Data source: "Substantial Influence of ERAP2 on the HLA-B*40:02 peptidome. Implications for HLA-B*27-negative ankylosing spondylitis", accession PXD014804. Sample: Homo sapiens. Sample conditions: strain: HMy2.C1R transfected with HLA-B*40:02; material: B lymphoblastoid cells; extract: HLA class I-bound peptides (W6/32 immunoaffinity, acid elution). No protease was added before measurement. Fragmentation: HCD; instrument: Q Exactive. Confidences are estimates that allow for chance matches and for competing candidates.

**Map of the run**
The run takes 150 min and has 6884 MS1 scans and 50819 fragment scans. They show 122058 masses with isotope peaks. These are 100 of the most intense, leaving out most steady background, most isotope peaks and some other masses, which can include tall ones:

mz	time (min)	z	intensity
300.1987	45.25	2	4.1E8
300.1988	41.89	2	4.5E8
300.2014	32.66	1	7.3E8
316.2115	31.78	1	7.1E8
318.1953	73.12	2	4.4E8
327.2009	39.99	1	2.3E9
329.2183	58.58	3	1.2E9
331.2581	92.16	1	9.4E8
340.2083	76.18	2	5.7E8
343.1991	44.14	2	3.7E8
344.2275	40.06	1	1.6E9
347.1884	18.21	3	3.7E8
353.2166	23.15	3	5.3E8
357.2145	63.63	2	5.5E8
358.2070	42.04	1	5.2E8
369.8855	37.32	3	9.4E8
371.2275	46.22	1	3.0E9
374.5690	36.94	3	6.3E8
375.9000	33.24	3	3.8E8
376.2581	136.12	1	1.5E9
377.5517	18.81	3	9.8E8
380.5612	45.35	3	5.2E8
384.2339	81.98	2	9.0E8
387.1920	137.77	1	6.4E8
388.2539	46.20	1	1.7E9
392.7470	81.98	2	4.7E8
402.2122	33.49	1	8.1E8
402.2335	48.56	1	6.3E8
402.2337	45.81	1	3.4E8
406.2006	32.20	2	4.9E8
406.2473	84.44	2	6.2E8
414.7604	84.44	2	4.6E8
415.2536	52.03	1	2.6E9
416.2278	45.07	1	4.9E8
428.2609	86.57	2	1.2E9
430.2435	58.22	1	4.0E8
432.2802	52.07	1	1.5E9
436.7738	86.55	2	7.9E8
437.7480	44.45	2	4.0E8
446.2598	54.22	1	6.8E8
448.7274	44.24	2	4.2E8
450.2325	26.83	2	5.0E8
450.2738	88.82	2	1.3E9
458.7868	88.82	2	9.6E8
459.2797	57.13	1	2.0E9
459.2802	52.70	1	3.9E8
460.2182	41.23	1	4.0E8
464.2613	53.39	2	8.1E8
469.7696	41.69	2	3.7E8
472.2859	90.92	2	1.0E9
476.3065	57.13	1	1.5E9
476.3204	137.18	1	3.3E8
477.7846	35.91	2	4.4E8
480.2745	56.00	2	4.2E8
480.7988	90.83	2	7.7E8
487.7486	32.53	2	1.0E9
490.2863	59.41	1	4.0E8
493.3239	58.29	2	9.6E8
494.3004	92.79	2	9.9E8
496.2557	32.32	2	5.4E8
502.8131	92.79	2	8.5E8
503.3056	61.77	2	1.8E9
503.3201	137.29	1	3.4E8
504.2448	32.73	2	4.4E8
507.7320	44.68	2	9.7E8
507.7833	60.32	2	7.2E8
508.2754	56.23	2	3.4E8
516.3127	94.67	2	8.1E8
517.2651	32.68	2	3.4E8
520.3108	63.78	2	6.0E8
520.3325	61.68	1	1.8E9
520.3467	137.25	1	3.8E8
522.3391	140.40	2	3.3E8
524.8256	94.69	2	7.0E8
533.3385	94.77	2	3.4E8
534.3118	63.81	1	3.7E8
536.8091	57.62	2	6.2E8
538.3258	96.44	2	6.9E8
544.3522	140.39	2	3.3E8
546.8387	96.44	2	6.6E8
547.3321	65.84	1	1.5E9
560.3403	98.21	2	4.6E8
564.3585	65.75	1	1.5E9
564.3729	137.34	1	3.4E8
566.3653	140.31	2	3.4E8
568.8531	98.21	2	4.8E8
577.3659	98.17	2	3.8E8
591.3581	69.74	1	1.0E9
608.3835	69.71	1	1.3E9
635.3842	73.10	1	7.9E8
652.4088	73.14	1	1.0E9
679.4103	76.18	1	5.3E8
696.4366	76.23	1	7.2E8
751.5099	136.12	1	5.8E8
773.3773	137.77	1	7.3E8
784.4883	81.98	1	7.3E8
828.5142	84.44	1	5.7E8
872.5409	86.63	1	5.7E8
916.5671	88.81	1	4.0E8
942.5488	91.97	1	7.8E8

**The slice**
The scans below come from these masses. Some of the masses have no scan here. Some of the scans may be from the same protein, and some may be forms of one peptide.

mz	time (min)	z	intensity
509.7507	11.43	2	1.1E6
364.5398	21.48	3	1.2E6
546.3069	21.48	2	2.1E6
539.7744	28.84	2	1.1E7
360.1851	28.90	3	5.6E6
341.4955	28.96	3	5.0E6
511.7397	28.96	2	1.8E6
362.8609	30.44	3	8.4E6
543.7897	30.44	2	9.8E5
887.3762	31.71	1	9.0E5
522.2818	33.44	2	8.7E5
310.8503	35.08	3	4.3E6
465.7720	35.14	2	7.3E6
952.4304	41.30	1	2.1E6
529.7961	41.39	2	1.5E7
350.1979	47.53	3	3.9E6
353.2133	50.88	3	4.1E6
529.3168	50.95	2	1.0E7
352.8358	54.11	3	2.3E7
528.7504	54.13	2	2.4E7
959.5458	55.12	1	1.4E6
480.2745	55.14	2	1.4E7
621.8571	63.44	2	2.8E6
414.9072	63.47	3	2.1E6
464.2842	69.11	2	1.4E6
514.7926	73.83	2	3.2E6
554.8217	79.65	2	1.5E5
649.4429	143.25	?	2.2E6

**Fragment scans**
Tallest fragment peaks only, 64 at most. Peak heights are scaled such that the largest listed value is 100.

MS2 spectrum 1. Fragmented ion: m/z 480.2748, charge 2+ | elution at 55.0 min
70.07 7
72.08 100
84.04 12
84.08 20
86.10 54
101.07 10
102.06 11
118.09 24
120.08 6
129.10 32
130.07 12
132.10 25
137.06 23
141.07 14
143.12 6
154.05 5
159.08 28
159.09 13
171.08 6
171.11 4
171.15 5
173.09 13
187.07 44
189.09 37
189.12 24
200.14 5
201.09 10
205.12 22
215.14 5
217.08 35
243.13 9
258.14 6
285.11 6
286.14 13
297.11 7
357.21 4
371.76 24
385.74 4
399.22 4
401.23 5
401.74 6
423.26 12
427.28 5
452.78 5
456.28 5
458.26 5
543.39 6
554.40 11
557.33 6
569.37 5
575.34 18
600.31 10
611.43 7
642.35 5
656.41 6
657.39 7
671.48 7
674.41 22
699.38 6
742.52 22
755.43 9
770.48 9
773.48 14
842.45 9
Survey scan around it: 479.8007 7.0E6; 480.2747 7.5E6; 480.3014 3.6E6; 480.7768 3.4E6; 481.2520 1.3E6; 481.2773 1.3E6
Likeliest peptide: GEVVKELSV
Match confidence: 99%
Fragment ions: 72.08 is immonium V, 84.04 is immonium E-H2O, 84.08 is immonium K-NH3, 86.10 is immonium L/I, 102.06 is immonium E, 118.09 is y1, 159.08 is a2, 187.07 is b2, 205.12 is y2, 215.14 is internal EL-CO, 243.13 is internal EL, 258.14 is a3, 286.14 is b3, 357.21 is internal VKE, 456.28 is internal EVVK, 458.26 is internal KELS, 557.33 is y5-H2O, 575.34 is y5, 642.35 is b6, 656.41 is y6-H2O, 674.41 is y6, 755.43 is b7, 773.48 is y7

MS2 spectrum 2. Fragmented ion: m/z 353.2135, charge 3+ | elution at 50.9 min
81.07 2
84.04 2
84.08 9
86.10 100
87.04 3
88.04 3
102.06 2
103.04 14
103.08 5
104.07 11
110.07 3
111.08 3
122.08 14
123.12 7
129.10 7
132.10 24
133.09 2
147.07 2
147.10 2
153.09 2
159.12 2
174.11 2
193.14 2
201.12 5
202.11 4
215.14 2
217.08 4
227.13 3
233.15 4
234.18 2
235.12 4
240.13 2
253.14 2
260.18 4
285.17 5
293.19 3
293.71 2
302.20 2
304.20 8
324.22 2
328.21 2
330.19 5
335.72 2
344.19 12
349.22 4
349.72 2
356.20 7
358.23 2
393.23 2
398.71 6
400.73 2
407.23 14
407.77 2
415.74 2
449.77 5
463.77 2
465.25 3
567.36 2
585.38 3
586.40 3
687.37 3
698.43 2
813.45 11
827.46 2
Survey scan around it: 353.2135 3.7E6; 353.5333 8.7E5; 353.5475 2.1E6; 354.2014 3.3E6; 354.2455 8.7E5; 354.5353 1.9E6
Likeliest peptide: KEKVNVDII
Match confidence: 90%
Fragment ions: 84.04 is immonium E-H2O, 84.08 is immonium K-NH3, 86.10 is immonium L/I, 88.04 is immonium D, 102.06 is immonium E, 132.10 is y1, 240.13 is b2-H2O, 349.72 is b6++, 398.71 is b7-NH3++, 407.23 is b7++, 463.77 is b8++, 698.43 is b6, 813.45 is b7

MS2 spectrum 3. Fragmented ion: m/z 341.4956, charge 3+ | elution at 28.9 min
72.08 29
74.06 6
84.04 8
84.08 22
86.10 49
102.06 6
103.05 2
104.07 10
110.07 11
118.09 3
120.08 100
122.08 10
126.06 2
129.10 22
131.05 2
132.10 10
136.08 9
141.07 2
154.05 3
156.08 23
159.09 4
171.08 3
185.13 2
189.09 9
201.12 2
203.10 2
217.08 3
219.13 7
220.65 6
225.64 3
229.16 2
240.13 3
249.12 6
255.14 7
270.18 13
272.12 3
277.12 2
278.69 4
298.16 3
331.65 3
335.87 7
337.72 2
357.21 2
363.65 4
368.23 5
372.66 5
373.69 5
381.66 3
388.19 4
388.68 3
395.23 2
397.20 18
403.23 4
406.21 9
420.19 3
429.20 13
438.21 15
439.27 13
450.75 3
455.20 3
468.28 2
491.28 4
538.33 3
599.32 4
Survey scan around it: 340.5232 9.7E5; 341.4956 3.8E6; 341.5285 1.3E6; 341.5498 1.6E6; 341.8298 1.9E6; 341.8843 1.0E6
Likeliest peptide: FEM(+15.99)SRHSL
Match confidence: 99%
Fragment ions: 84.04 is immonium E-H2O, 86.10 is immonium L/I, 102.06 is immonium E, 110.07 is immonium H, 120.08 is immonium F, 132.10 is y1, 201.12 is y2-H2O, 219.13 is y2, 249.12 is a2, 277.12 is b2, 373.69 is y6++, 406.21 is y7-CH4SO++, 429.20 is y7-H2O++, 438.21 is y7++, 599.32 is y5

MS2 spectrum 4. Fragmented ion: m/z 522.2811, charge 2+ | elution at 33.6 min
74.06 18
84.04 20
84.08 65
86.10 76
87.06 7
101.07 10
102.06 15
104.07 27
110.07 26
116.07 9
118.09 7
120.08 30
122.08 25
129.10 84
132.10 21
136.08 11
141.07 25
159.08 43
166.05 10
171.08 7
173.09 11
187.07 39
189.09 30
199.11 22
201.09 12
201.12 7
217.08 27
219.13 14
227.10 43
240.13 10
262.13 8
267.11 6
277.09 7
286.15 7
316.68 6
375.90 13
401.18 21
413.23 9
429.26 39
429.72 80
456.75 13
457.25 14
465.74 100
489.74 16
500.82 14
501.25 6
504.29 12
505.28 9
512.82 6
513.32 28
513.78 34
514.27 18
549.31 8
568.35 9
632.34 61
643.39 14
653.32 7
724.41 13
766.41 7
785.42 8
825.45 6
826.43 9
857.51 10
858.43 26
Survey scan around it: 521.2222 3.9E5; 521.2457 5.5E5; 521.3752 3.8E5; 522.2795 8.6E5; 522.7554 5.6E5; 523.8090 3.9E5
Likeliest peptide: unassigned

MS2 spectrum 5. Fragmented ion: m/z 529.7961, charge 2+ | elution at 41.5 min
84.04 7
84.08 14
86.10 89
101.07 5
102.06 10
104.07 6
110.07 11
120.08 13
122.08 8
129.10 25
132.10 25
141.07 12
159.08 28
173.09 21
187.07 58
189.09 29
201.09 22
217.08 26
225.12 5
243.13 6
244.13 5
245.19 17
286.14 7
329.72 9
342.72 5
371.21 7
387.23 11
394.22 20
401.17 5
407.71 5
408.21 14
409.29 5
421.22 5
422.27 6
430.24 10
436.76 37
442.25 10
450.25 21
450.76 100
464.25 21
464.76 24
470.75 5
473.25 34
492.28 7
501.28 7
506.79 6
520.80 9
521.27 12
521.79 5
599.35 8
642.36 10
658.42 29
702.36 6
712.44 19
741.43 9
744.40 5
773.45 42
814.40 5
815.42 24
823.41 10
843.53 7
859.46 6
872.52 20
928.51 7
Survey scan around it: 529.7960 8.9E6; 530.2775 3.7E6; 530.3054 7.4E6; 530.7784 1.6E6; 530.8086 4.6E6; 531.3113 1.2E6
Likeliest peptide: GEVDKRELI
Match confidence: 99%
Fragment ions: 84.04 is immonium E-H2O, 84.08 is immonium K-NH3, 86.10 is immonium L/I, 102.06 is immonium E, 132.10 is y1, 159.08 is a2, 187.07 is b2, 225.12 is internal EL-H2O, 243.13 is internal EL, 244.13 is internal DK, 245.19 is y2, 286.14 is b3, 329.72 is y5++, 387.23 is y6++, 401.17 is b4, 407.71 is b7++, 436.76 is y7++, 464.25 is b8++, 492.28 is y8-H2O++, 501.28 is y8++, 520.80 is precursor-H2O++, 658.42 is y5, 773.45 is y6, 814.40 is b7, 872.52 is y7

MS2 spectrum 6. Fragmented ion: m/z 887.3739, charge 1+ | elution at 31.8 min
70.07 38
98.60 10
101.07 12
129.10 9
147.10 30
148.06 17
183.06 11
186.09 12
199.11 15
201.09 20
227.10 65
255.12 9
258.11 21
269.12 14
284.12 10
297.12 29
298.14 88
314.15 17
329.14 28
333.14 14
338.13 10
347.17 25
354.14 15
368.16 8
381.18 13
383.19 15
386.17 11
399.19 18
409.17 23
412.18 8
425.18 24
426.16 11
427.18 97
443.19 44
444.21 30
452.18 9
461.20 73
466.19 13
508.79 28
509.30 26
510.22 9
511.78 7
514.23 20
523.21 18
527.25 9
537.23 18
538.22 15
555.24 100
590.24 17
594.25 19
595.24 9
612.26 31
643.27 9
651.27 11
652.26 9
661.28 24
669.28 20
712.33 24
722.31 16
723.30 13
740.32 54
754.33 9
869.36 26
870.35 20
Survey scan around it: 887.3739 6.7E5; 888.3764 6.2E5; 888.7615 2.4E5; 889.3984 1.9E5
Likeliest peptide: PEAEQGGAE
Match confidence: 99%
Fragment ions: 70.07 is immonium P, 101.07 is immonium Q, 148.06 is y1, 186.09 is internal QG, 199.11 is a2, 201.09 is y2-H2O, 227.10 is b2, 258.11 is y3-H2O, 298.14 is b3, 314.15 is internal QGGA, 329.14 is internal AEQ, 333.14 is y4, 386.17 is internal AEQG, 399.19 is a4, 409.17 is b4-H2O, 427.18 is b4, 443.19 is y5-H2O, 461.20 is y5, 527.25 is a5, 537.23 is b5-H2O, 538.22 is b5-NH3, 555.24 is b5, 590.24 is y6, 594.25 is b6-H2O, 595.24 is b6-NH3, 612.26 is b6, 643.27 is y7-H2O, 651.27 is b7-H2O, 652.26 is b7-NH3, 661.28 is y7, 669.28 is b7, 712.33 is a8, 722.31 is b8-H2O, 723.30 is b8-NH3, 740.32 is b8, 869.36 is precursor-H2O, 870.35 is precursor-NH3

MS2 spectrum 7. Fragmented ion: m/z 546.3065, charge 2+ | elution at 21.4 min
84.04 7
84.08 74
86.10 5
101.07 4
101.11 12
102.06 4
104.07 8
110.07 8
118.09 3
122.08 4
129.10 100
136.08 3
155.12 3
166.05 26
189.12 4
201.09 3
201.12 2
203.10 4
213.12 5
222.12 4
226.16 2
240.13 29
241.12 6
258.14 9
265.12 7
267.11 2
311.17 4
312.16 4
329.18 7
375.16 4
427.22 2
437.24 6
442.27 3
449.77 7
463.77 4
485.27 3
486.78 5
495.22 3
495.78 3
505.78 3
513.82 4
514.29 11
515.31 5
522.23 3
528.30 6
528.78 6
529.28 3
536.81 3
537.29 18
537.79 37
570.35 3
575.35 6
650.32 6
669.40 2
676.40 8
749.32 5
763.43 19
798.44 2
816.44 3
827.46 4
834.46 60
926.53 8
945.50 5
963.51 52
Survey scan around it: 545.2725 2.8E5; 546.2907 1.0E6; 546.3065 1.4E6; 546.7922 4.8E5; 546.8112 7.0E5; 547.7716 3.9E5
Likeliest peptide: KEASTTVRVT
Match confidence: 99%
Fragment ions: 84.04 is immonium E-H2O, 84.08 is immonium K-NH3, 101.11 is a1, 102.06 is y1-H2O, 201.09 is internal EA, 201.12 is y2-H2O, 203.10 is internal TT, 240.13 is b2-H2O, 241.12 is b2-NH3, 258.14 is b2, 311.17 is b3-H2O, 312.16 is b3-NH3, 329.18 is b3, 437.24 is b8++, 486.78 is b9++, 537.29 is precursor-H2O++, 537.79 is precursor-NH3++, 575.35 is y5, 676.40 is y6, 763.43 is y7, 834.46 is y8, 945.50 is y9-H2O, 963.51 is y9
Likely also present: KEALKQEVM(+15.99) [z=2] - 166.05 is y1, 265.12 is y2, 442.27 is b4, 650.32 is y5, 827.46 is b7, 926.53 is b8

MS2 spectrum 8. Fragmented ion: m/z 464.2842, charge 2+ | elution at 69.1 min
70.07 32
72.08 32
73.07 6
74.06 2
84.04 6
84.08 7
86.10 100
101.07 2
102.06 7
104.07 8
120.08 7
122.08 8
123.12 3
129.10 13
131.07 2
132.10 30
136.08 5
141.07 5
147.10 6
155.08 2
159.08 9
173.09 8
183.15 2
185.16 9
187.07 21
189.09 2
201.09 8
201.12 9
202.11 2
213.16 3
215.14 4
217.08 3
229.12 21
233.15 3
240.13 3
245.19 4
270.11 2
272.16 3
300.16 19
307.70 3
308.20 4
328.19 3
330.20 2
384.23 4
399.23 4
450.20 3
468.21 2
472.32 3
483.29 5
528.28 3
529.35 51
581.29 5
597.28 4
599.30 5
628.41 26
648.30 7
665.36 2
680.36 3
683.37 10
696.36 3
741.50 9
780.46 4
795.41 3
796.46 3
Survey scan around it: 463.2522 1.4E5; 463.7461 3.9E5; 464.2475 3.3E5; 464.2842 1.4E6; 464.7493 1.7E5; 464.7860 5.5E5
Likeliest peptide: GELVGARLI
Match confidence: 95%
Fragment ions: 72.08 is immonium V, 84.04 is immonium E-H2O, 86.10 is immonium L/I, 102.06 is immonium E, 132.10 is y1, 159.08 is a2, 185.16 is internal LV-CO, 187.07 is b2, 213.16 is internal LV, 245.19 is y2, 272.16 is a3, 300.16 is b3, 472.32 is y4, 529.35 is y5, 628.41 is y6, 741.50 is y7, 796.46 is b8

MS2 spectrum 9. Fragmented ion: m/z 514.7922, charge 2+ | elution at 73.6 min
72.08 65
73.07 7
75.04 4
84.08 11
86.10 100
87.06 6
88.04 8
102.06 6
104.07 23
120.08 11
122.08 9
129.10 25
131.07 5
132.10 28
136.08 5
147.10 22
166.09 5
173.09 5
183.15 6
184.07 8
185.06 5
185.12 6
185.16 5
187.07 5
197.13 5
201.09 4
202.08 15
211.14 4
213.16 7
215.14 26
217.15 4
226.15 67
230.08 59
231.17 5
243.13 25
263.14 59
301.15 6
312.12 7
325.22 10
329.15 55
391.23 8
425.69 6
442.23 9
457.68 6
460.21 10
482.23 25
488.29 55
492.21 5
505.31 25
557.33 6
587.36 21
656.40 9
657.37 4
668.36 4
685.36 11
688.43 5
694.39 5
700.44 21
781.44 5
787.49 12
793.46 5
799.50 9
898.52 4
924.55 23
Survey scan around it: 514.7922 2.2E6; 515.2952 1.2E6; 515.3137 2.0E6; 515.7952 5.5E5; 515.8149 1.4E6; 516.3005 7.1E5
Likeliest peptide: NDVLVPKPF
Match confidence: 99%
Fragment ions: 72.08 is immonium V, 84.08 is immonium K-NH3, 86.10 is immonium L/I, 87.06 is a1, 88.04 is immonium D, 120.08 is immonium F, 166.09 is y1, 185.16 is internal VL-CO, 197.13 is internal VP, 202.08 is a2, 213.16 is internal VL, 226.15 is internal PK, 230.08 is b2, 263.14 is y2, 301.15 is a3, 312.12 is b3-NH3, 325.22 is internal VPK, 329.15 is b3, 391.23 is y3, 442.23 is b4, 488.29 is y4, 587.36 is y5, 700.44 is y6, 799.50 is y7

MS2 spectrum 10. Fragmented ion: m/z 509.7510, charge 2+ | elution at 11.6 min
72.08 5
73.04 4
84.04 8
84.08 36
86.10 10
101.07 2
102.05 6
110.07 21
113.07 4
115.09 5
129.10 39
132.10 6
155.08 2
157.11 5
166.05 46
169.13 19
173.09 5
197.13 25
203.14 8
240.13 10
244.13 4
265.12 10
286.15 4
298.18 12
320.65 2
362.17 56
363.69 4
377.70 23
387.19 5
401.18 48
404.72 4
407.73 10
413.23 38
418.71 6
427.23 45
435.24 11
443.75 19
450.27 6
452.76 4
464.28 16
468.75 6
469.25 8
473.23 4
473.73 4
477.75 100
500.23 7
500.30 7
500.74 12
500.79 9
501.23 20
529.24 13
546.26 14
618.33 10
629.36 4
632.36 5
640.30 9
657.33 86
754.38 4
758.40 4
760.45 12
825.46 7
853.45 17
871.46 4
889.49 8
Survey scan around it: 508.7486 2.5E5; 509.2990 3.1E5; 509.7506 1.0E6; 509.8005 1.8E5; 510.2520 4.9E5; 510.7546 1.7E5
Likeliest peptide: REDQKPVM(+15.99)
Match confidence: 99%
Fragment ions: 72.08 is immonium V, 84.04 is immonium E-H2O, 84.08 is immonium K-NH3, 101.07 is immonium Q, 102.05 is immonium E, 166.05 is y1, 169.13 is internal PV-CO, 197.13 is internal PV, 265.12 is y2, 286.15 is b2, 298.18 is y3-CH4SO, 320.65 is b5-NH3++, 362.17 is y3, 377.70 is b6++, 401.18 is b3, 418.71 is b7-NH3++, 427.23 is b7++, 477.75 is precursor-CH4SO++, 501.23 is precursor-NH3++, 529.24 is b4, 618.33 is y5, 640.30 is b5-NH3, 657.33 is b5, 754.38 is b6, 825.46 is a7, 853.45 is b7

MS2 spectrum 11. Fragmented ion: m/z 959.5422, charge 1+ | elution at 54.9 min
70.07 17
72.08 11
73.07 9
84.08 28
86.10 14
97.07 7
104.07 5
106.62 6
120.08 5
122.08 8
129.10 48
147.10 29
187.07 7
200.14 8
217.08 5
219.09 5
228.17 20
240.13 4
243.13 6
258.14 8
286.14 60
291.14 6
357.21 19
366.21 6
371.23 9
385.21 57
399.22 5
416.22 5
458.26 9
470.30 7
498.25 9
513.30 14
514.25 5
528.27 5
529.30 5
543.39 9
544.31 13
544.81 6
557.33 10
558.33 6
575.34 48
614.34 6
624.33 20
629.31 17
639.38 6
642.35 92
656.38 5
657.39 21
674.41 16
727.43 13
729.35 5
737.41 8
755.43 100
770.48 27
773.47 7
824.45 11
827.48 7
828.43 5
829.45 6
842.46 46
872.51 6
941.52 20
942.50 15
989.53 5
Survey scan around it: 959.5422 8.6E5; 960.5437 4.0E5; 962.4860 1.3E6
The same neutral mass as scan 1, at another charge and at about the same time. The peaks in common include scan 1's b2, b3, b6, b7, y5, y6 and y7.
Likeliest peptide: GEVVKELSV
Match confidence: 99%
Fragment ions: 72.08 is immonium V, 84.08 is immonium K-NH3, 86.10 is immonium L/I, 187.07 is b2, 228.17 is internal VK, 243.13 is internal EL, 258.14 is a3, 286.14 is b3, 357.21 is a4, 371.23 is internal KEL, 385.21 is b4, 458.26 is internal KELS, 470.30 is internal VKEL, 513.30 is b5, 557.33 is y5-H2O, 575.34 is y5, 624.33 is b6-H2O, 642.35 is b6, 674.41 is y6, 727.43 is a7, 737.41 is b7-H2O, 755.43 is b7, 773.47 is y7, 824.45 is b8-H2O, 842.46 is b8, 941.52 is precursor-H2O

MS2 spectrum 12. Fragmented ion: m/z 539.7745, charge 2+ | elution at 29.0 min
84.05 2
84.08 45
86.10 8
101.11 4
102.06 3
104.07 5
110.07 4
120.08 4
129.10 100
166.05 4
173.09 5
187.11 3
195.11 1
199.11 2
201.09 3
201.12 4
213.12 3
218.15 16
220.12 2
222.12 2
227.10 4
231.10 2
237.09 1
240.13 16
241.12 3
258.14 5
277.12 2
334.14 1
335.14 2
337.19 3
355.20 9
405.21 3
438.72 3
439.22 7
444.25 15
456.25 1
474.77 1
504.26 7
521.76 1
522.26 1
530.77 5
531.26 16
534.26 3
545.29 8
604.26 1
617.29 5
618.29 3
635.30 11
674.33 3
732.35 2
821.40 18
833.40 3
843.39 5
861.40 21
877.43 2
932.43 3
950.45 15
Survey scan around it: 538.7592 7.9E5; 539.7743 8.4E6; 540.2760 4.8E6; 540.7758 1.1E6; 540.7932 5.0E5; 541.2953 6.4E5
Likeliest peptide: KEFETPEKA
Match confidence: 99%
Fragment ions: 84.05 is immonium E-H2O, 84.08 is immonium K-NH3, 101.11 is a1, 102.06 is immonium E, 120.08 is immonium F, 199.11 is internal TP, 201.12 is y2-NH3, 218.15 is y2, 227.10 is internal PE, 231.10 is internal ET, 240.13 is b2-H2O, 241.12 is b2-NH3, 258.14 is b2, 277.12 is internal EF, 337.19 is internal PEK-H2O, 355.20 is internal PEK, 405.21 is b3, 444.25 is y4, 456.25 is internal TPEK, 530.77 is precursor-H2O++, 531.26 is precursor-NH3++, 534.26 is b4, 545.29 is y5, 617.29 is b5-H2O, 635.30 is b5, 674.33 is y6, 732.35 is b6, 821.40 is y7, 833.40 is a7, 843.39 is b7-H2O, 861.40 is b7, 932.43 is y8-H2O, 950.45 is y8

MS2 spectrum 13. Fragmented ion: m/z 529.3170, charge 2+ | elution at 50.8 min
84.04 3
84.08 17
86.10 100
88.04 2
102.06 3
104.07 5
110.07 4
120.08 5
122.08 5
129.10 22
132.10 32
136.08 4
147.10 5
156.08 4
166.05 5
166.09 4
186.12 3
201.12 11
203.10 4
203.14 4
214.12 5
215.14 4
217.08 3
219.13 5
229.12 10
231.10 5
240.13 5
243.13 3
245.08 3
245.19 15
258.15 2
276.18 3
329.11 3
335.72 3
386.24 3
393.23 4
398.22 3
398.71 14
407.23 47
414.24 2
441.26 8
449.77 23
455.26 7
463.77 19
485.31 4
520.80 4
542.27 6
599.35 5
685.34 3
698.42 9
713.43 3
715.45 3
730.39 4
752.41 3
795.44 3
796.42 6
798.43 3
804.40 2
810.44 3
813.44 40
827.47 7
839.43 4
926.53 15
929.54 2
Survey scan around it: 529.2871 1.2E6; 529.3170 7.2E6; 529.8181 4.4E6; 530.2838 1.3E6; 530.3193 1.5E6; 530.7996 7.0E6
Same neutral mass as scan 2, in a different charge state and at about the same time. The peaks in common include scan 2's b6, b7, b7++, b8++ and y1.
Likeliest peptide: KEKVNVDII
Match confidence: 99%
Fragment ions: 84.04 is immonium E-H2O, 84.08 is immonium K-NH3, 86.10 is immonium L/I, 88.04 is immonium D, 102.06 is immonium E, 132.10 is y1, 186.12 is internal VN-CO, 201.12 is internal DI-CO, 214.12 is internal VN, 229.12 is internal DI, 240.13 is b2-H2O, 245.19 is y2, 258.15 is b2, 386.24 is b3, 398.22 is b7-H2O++, 398.71 is b7-NH3++, 407.23 is b7++, 455.26 is b8-NH3++, 463.77 is b8++, 485.31 is b4, 520.80 is precursor-NH3++, 599.35 is b5, 698.42 is b6, 795.44 is b7-H2O, 796.42 is b7-NH3, 813.44 is b7, 926.53 is b8, 929.54 is y8

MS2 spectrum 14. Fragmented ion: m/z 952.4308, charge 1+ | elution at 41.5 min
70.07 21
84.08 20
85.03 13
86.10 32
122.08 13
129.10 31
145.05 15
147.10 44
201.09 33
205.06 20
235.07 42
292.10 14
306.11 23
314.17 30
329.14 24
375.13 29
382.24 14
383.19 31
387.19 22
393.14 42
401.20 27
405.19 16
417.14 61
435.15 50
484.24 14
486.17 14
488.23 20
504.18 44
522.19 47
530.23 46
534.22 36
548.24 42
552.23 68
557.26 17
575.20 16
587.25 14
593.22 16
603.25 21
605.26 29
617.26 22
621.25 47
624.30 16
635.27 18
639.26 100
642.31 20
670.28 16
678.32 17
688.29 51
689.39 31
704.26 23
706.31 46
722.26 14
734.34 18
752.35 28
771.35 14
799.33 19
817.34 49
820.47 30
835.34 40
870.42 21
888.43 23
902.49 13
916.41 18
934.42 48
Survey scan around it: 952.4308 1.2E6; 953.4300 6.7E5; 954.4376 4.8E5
Likeliest peptide: AEISM(+15.99)GTEV
Match confidence: 99%
Fragment ions: 86.10 is immonium L/I, 201.09 is b2, 205.06 is internal M(+15.99)G, 235.07 is internal SM(+15.99), 292.10 is internal SM(+15.99)G, 306.11 is internal M(+15.99)GT, 314.17 is b3, 383.19 is b4-H2O, 387.19 is y4-H2O, 393.14 is internal SM(+15.99)GT, 401.20 is b4, 405.19 is y4, 435.15 is internal M(+15.99)GTE, 484.24 is b5-CH4SO, 530.23 is b5-H2O, 534.22 is y5-H2O, 548.24 is b5, 552.23 is y5, 587.25 is b6-H2O, 605.26 is b6, 621.25 is y6-H2O, 639.26 is y6, 642.31 is b7-CH4SO, 678.32 is a7, 688.29 is b7-H2O, 706.31 is b7, 734.34 is y7-H2O, 752.35 is y7, 817.34 is b8-H2O, 835.34 is b8, 888.43 is precursor-CH4SO, 934.42 is precursor-H2O

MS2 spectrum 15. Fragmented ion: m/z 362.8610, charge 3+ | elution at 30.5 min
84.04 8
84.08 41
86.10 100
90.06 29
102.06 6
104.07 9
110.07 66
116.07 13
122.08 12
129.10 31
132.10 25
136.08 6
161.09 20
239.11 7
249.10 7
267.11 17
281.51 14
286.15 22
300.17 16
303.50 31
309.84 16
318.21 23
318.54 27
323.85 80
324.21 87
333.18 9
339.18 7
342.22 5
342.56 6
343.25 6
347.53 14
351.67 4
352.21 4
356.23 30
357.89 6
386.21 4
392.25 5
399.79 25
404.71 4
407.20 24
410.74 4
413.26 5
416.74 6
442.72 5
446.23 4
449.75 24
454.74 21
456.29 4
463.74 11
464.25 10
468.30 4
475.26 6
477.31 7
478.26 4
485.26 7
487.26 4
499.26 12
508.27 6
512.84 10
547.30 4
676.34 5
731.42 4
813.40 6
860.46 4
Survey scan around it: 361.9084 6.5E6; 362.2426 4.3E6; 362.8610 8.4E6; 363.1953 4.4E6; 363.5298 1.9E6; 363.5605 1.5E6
Likeliest peptide: HEFRDKLAA
Match confidence: 99%
Fragment ions: 84.04 is immonium E-H2O, 84.08 is immonium K-NH3, 86.10 is immonium L/I, 90.06 is y1, 102.06 is immonium E, 110.07 is immonium H, 161.09 is y2, 239.11 is a2, 249.10 is b2-H2O, 267.11 is b2, 407.20 is b6++, 410.74 is y7++, 454.74 is b7-H2O++, 463.74 is b7++, 475.26 is y8++, 499.26 is b8++, 547.30 is internal FRDK, 813.40 is b6

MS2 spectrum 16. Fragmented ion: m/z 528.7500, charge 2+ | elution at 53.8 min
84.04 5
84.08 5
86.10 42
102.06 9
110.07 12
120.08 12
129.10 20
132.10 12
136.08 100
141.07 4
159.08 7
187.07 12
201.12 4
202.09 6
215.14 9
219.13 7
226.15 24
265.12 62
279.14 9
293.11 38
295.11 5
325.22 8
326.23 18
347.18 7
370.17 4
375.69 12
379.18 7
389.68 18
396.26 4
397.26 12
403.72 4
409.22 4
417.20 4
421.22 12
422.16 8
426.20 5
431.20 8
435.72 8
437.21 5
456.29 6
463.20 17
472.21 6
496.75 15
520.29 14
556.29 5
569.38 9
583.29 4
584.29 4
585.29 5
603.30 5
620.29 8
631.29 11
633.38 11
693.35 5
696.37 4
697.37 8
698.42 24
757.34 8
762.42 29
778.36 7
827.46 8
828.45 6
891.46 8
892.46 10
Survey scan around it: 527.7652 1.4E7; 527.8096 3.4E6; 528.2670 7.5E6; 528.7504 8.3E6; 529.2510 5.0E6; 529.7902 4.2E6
Likeliest peptide: GELHGHFM(+15.99)L
Match confidence: 99%
Fragment ions: 84.04 is immonium E-H2O, 86.10 is immonium L/I, 102.06 is immonium E, 110.07 is immonium H, 120.08 is immonium F, 132.10 is y1, 159.08 is a2, 187.07 is b2, 215.14 is y2-CH4SO, 279.14 is y2, 347.18 is y6-CH4SO++, 379.18 is y6++, 389.68 is b7++, 403.72 is y7-CH4SO++, 409.22 is a4, 426.20 is y3, 435.72 is y7++, 437.21 is b4, 463.20 is b8++, 496.75 is precursor-CH4SO++, 556.29 is y5-CH4SO, 603.30 is a6, 620.29 is y5, 631.29 is b6, 693.35 is y6-CH4SO, 757.34 is y6, 778.36 is b7

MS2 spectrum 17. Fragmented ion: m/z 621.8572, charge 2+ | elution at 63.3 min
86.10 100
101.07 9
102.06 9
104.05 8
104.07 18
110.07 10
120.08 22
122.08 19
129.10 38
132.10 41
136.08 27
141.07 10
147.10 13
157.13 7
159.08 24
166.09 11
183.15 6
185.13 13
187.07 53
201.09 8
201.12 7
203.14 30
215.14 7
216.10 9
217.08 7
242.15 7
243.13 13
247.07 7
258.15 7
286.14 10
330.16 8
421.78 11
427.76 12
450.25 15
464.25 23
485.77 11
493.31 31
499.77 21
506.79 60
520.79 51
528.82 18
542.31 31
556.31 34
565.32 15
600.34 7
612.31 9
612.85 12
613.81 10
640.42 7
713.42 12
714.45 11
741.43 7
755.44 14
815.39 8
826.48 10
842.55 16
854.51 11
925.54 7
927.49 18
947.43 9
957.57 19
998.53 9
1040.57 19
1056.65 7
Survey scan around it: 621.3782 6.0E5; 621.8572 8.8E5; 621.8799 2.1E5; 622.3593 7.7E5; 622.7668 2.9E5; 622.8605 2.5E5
Compared with scan 5, the neutral mass is about 184.12 Da heavier. Shared peaks include that scan's b2, b3, b8++ and y1. Shifted by that mass, divided by the ion's charge: that scan's y5 to 842.55 (y7 here), y5++ to 421.78 (y7++ here), y6 to 957.57 (y8 here), y7 to 1056.65 (y9 here), y7++ to 528.82 (y9++ here).
Likeliest peptide: GEVDKRELIAL
Match confidence: 99%
Fragment ions: 86.10 is immonium L/I, 102.06 is immonium E, 132.10 is y1, 159.08 is a2, 185.13 is y2-H2O, 187.07 is b2, 203.14 is y2, 215.14 is internal EL-CO, 243.13 is internal EL, 258.15 is a3, 286.14 is b3, 421.78 is y7++, 464.25 is b8++, 520.79 is b9++, 528.82 is y9++, 556.31 is b10++, 612.85 is precursor-H2O++, 714.45 is y6, 842.55 is y7, 927.49 is b8, 957.57 is y8, 1040.57 is b9, 1056.65 is y9

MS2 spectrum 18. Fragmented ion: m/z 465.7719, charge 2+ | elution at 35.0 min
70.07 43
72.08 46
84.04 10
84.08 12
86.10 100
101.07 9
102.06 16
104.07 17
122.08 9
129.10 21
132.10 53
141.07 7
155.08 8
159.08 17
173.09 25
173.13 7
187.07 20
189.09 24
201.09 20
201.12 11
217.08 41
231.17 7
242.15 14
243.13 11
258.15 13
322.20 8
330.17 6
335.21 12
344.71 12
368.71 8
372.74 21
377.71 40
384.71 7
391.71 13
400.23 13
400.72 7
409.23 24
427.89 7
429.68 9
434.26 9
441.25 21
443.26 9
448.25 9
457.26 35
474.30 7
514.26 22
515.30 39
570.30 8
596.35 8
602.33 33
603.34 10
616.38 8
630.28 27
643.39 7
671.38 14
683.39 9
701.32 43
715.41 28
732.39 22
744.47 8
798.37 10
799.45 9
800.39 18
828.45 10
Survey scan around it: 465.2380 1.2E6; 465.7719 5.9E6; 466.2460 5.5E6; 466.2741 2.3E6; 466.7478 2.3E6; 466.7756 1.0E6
Likeliest peptide: GEKRSLQL
Match confidence: 95%
Fragment ions: 84.04 is immonium E-H2O, 84.08 is immonium K-NH3, 86.10 is immonium L/I, 101.07 is immonium Q, 102.06 is immonium E, 132.10 is y1, 159.08 is a2, 187.07 is b2, 242.15 is y2-H2O, 243.13 is y2-NH3, 372.74 is y6++, 391.71 is b7-NH3++, 400.23 is b7++, 457.26 is precursor-NH3++, 616.38 is y5, 643.39 is a6, 671.38 is b6, 744.47 is y6, 799.45 is b7

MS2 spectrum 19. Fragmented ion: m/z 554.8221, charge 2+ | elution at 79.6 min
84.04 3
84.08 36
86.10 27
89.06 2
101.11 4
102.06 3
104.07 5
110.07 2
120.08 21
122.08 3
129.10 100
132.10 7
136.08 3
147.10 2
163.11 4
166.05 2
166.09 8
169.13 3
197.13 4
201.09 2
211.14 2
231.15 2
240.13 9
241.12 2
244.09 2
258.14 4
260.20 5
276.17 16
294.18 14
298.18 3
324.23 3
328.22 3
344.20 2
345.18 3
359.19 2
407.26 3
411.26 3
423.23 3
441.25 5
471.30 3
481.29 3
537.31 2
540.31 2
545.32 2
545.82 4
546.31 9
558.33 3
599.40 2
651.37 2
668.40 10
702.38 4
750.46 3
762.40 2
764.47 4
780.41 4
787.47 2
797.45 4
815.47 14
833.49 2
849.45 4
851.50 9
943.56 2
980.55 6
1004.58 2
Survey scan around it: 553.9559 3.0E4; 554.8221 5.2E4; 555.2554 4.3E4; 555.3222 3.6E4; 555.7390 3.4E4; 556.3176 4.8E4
Likeliest peptide: KETPFVFKL
Match confidence: 98%
Fragment ions: 84.04 is immonium E-H2O, 84.08 is immonium K-NH3, 86.10 is immonium L/I, 101.11 is a1, 102.06 is immonium E, 120.08 is immonium F, 132.10 is y1, 240.13 is b2-H2O, 241.12 is b2-NH3, 258.14 is b2, 260.20 is y2, 344.20 is internal PFV, 359.19 is b3, 407.26 is y3, 545.82 is precursor-H2O++, 546.31 is precursor-NH3++, 702.38 is b6, 750.46 is y6, 833.49 is y7-H2O, 849.45 is b7, 851.50 is y7, 980.55 is y8
Likely also present: KESPLLFKF [z=2] - 166.09 is y1, 294.18 is y2, 345.18 is b3, 441.25 is y3, 668.40 is b6, 764.47 is y6, 815.47 is b7, 943.56 is b8

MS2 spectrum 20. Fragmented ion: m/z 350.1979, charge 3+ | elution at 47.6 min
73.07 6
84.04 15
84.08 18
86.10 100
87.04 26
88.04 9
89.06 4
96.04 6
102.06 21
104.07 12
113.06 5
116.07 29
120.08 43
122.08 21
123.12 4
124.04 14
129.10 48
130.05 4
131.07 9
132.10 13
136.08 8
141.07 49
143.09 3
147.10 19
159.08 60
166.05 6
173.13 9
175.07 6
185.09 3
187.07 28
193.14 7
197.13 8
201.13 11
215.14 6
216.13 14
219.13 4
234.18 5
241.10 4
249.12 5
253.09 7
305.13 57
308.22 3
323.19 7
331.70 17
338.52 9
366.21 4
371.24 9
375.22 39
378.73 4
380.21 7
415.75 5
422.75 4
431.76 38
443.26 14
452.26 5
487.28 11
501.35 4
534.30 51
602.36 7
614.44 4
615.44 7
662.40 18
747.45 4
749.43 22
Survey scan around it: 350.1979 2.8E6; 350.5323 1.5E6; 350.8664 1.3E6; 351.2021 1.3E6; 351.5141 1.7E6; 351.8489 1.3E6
Likeliest peptide: GELSKYRVP
Match confidence: 99%
Fragment ions: 84.04 is immonium E-H2O, 84.08 is immonium K-NH3, 86.10 is immonium L/I, 102.06 is immonium E, 116.07 is y1, 136.08 is immonium Y, 159.08 is a2, 187.07 is b2, 197.13 is y2-H2O, 215.14 is y2, 216.13 is internal SK, 323.19 is y5-NH3++, 331.70 is y5++, 366.21 is y6-H2O++, 371.24 is y3, 375.22 is y6++, 422.75 is y7-H2O++, 431.76 is y7++, 487.28 is y8-H2O++, 534.30 is y4, 662.40 is y5, 749.43 is y6

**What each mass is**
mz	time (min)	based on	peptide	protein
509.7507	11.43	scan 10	REDQKPVM(+15.99)	CD74
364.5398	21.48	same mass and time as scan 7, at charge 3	KEASTTVRVT	NOMO1 (or a close relative)
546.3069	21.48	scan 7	KEASTTVRVT	NOMO1 (or a close relative)
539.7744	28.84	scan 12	KEFETPEKA	NOP58
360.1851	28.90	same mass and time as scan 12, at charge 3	KEFETPEKA	NOP58
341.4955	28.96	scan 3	FEM(+15.99)SRHSL	CD74
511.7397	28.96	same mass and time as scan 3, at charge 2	FEM(+15.99)SRHSL	CD74
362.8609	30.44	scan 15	HEFRDKLAA	CDKN3
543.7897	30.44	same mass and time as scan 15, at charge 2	HEFRDKLAA	CDKN3
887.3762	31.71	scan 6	PEAEQGGAE	YBX1
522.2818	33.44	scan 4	unlabelled	-
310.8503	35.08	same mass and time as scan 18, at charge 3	GEKRSLQL	NOMO1 (or a close relative)
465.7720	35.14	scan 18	GEKRSLQL	NOMO1 (or a close relative)
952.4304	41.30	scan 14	AEISM(+15.99)GTEV	NOP58
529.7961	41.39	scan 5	GEVDKRELI	ASCC3
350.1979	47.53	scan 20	GELSKYRVP	CDKN3
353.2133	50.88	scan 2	KEKVNVDII	PIPSL (or a close relative)
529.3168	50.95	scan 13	KEKVNVDII	PIPSL (or a close relative)
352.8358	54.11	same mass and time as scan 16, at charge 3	GELHGHFM(+15.99)L	ZNF428
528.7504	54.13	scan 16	GELHGHFM(+15.99)L	ZNF428
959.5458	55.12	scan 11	GEVVKELSV	LIMA1
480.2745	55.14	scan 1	GEVVKELSV	LIMA1
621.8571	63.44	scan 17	GEVDKRELIAL	ASCC3
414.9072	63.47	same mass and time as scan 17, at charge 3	GEVDKRELIAL	ASCC3
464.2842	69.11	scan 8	GELVGARLI	NOP58
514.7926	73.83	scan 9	NDVLVPKPF	LAS1L
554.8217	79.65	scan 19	KETPFVFKL	DICER1
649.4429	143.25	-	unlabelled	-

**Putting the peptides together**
- Scans 3 and 10: 2 peptides of HLA class II histocompatibility antigen gamma chain (CD74, P04233). These scans cover residues 10-17 and 191-198 of its 296 residues.
- Scans 5 and 17: 2 peptides of Activating signal cointegrator 1 complex subunit 3 (ASCC3, Q8N3C0). These scans cover residues 2120-2130 of its 2202 residues.
- Scans 7 and 18: 2 peptides of BOS complex subunit NOMO1 (NOMO1, Q15155). These scans cover residues 193-202 and 529-536 of its 1222 residues. Each could also come from a close relative.
- Scans 8, 12 and 14: 3 peptides of Nucleolar protein 58 (NOP58, Q9Y2X3). These scans cover residues 30-38, 238-246 and 291-299 of its 529 residues.
- Scans 15 and 20: 2 peptides of Cyclin-dependent kinase inhibitor 3 (CDKN3, Q16667). These scans cover residues 82-90 and 190-198 of its 212 residues.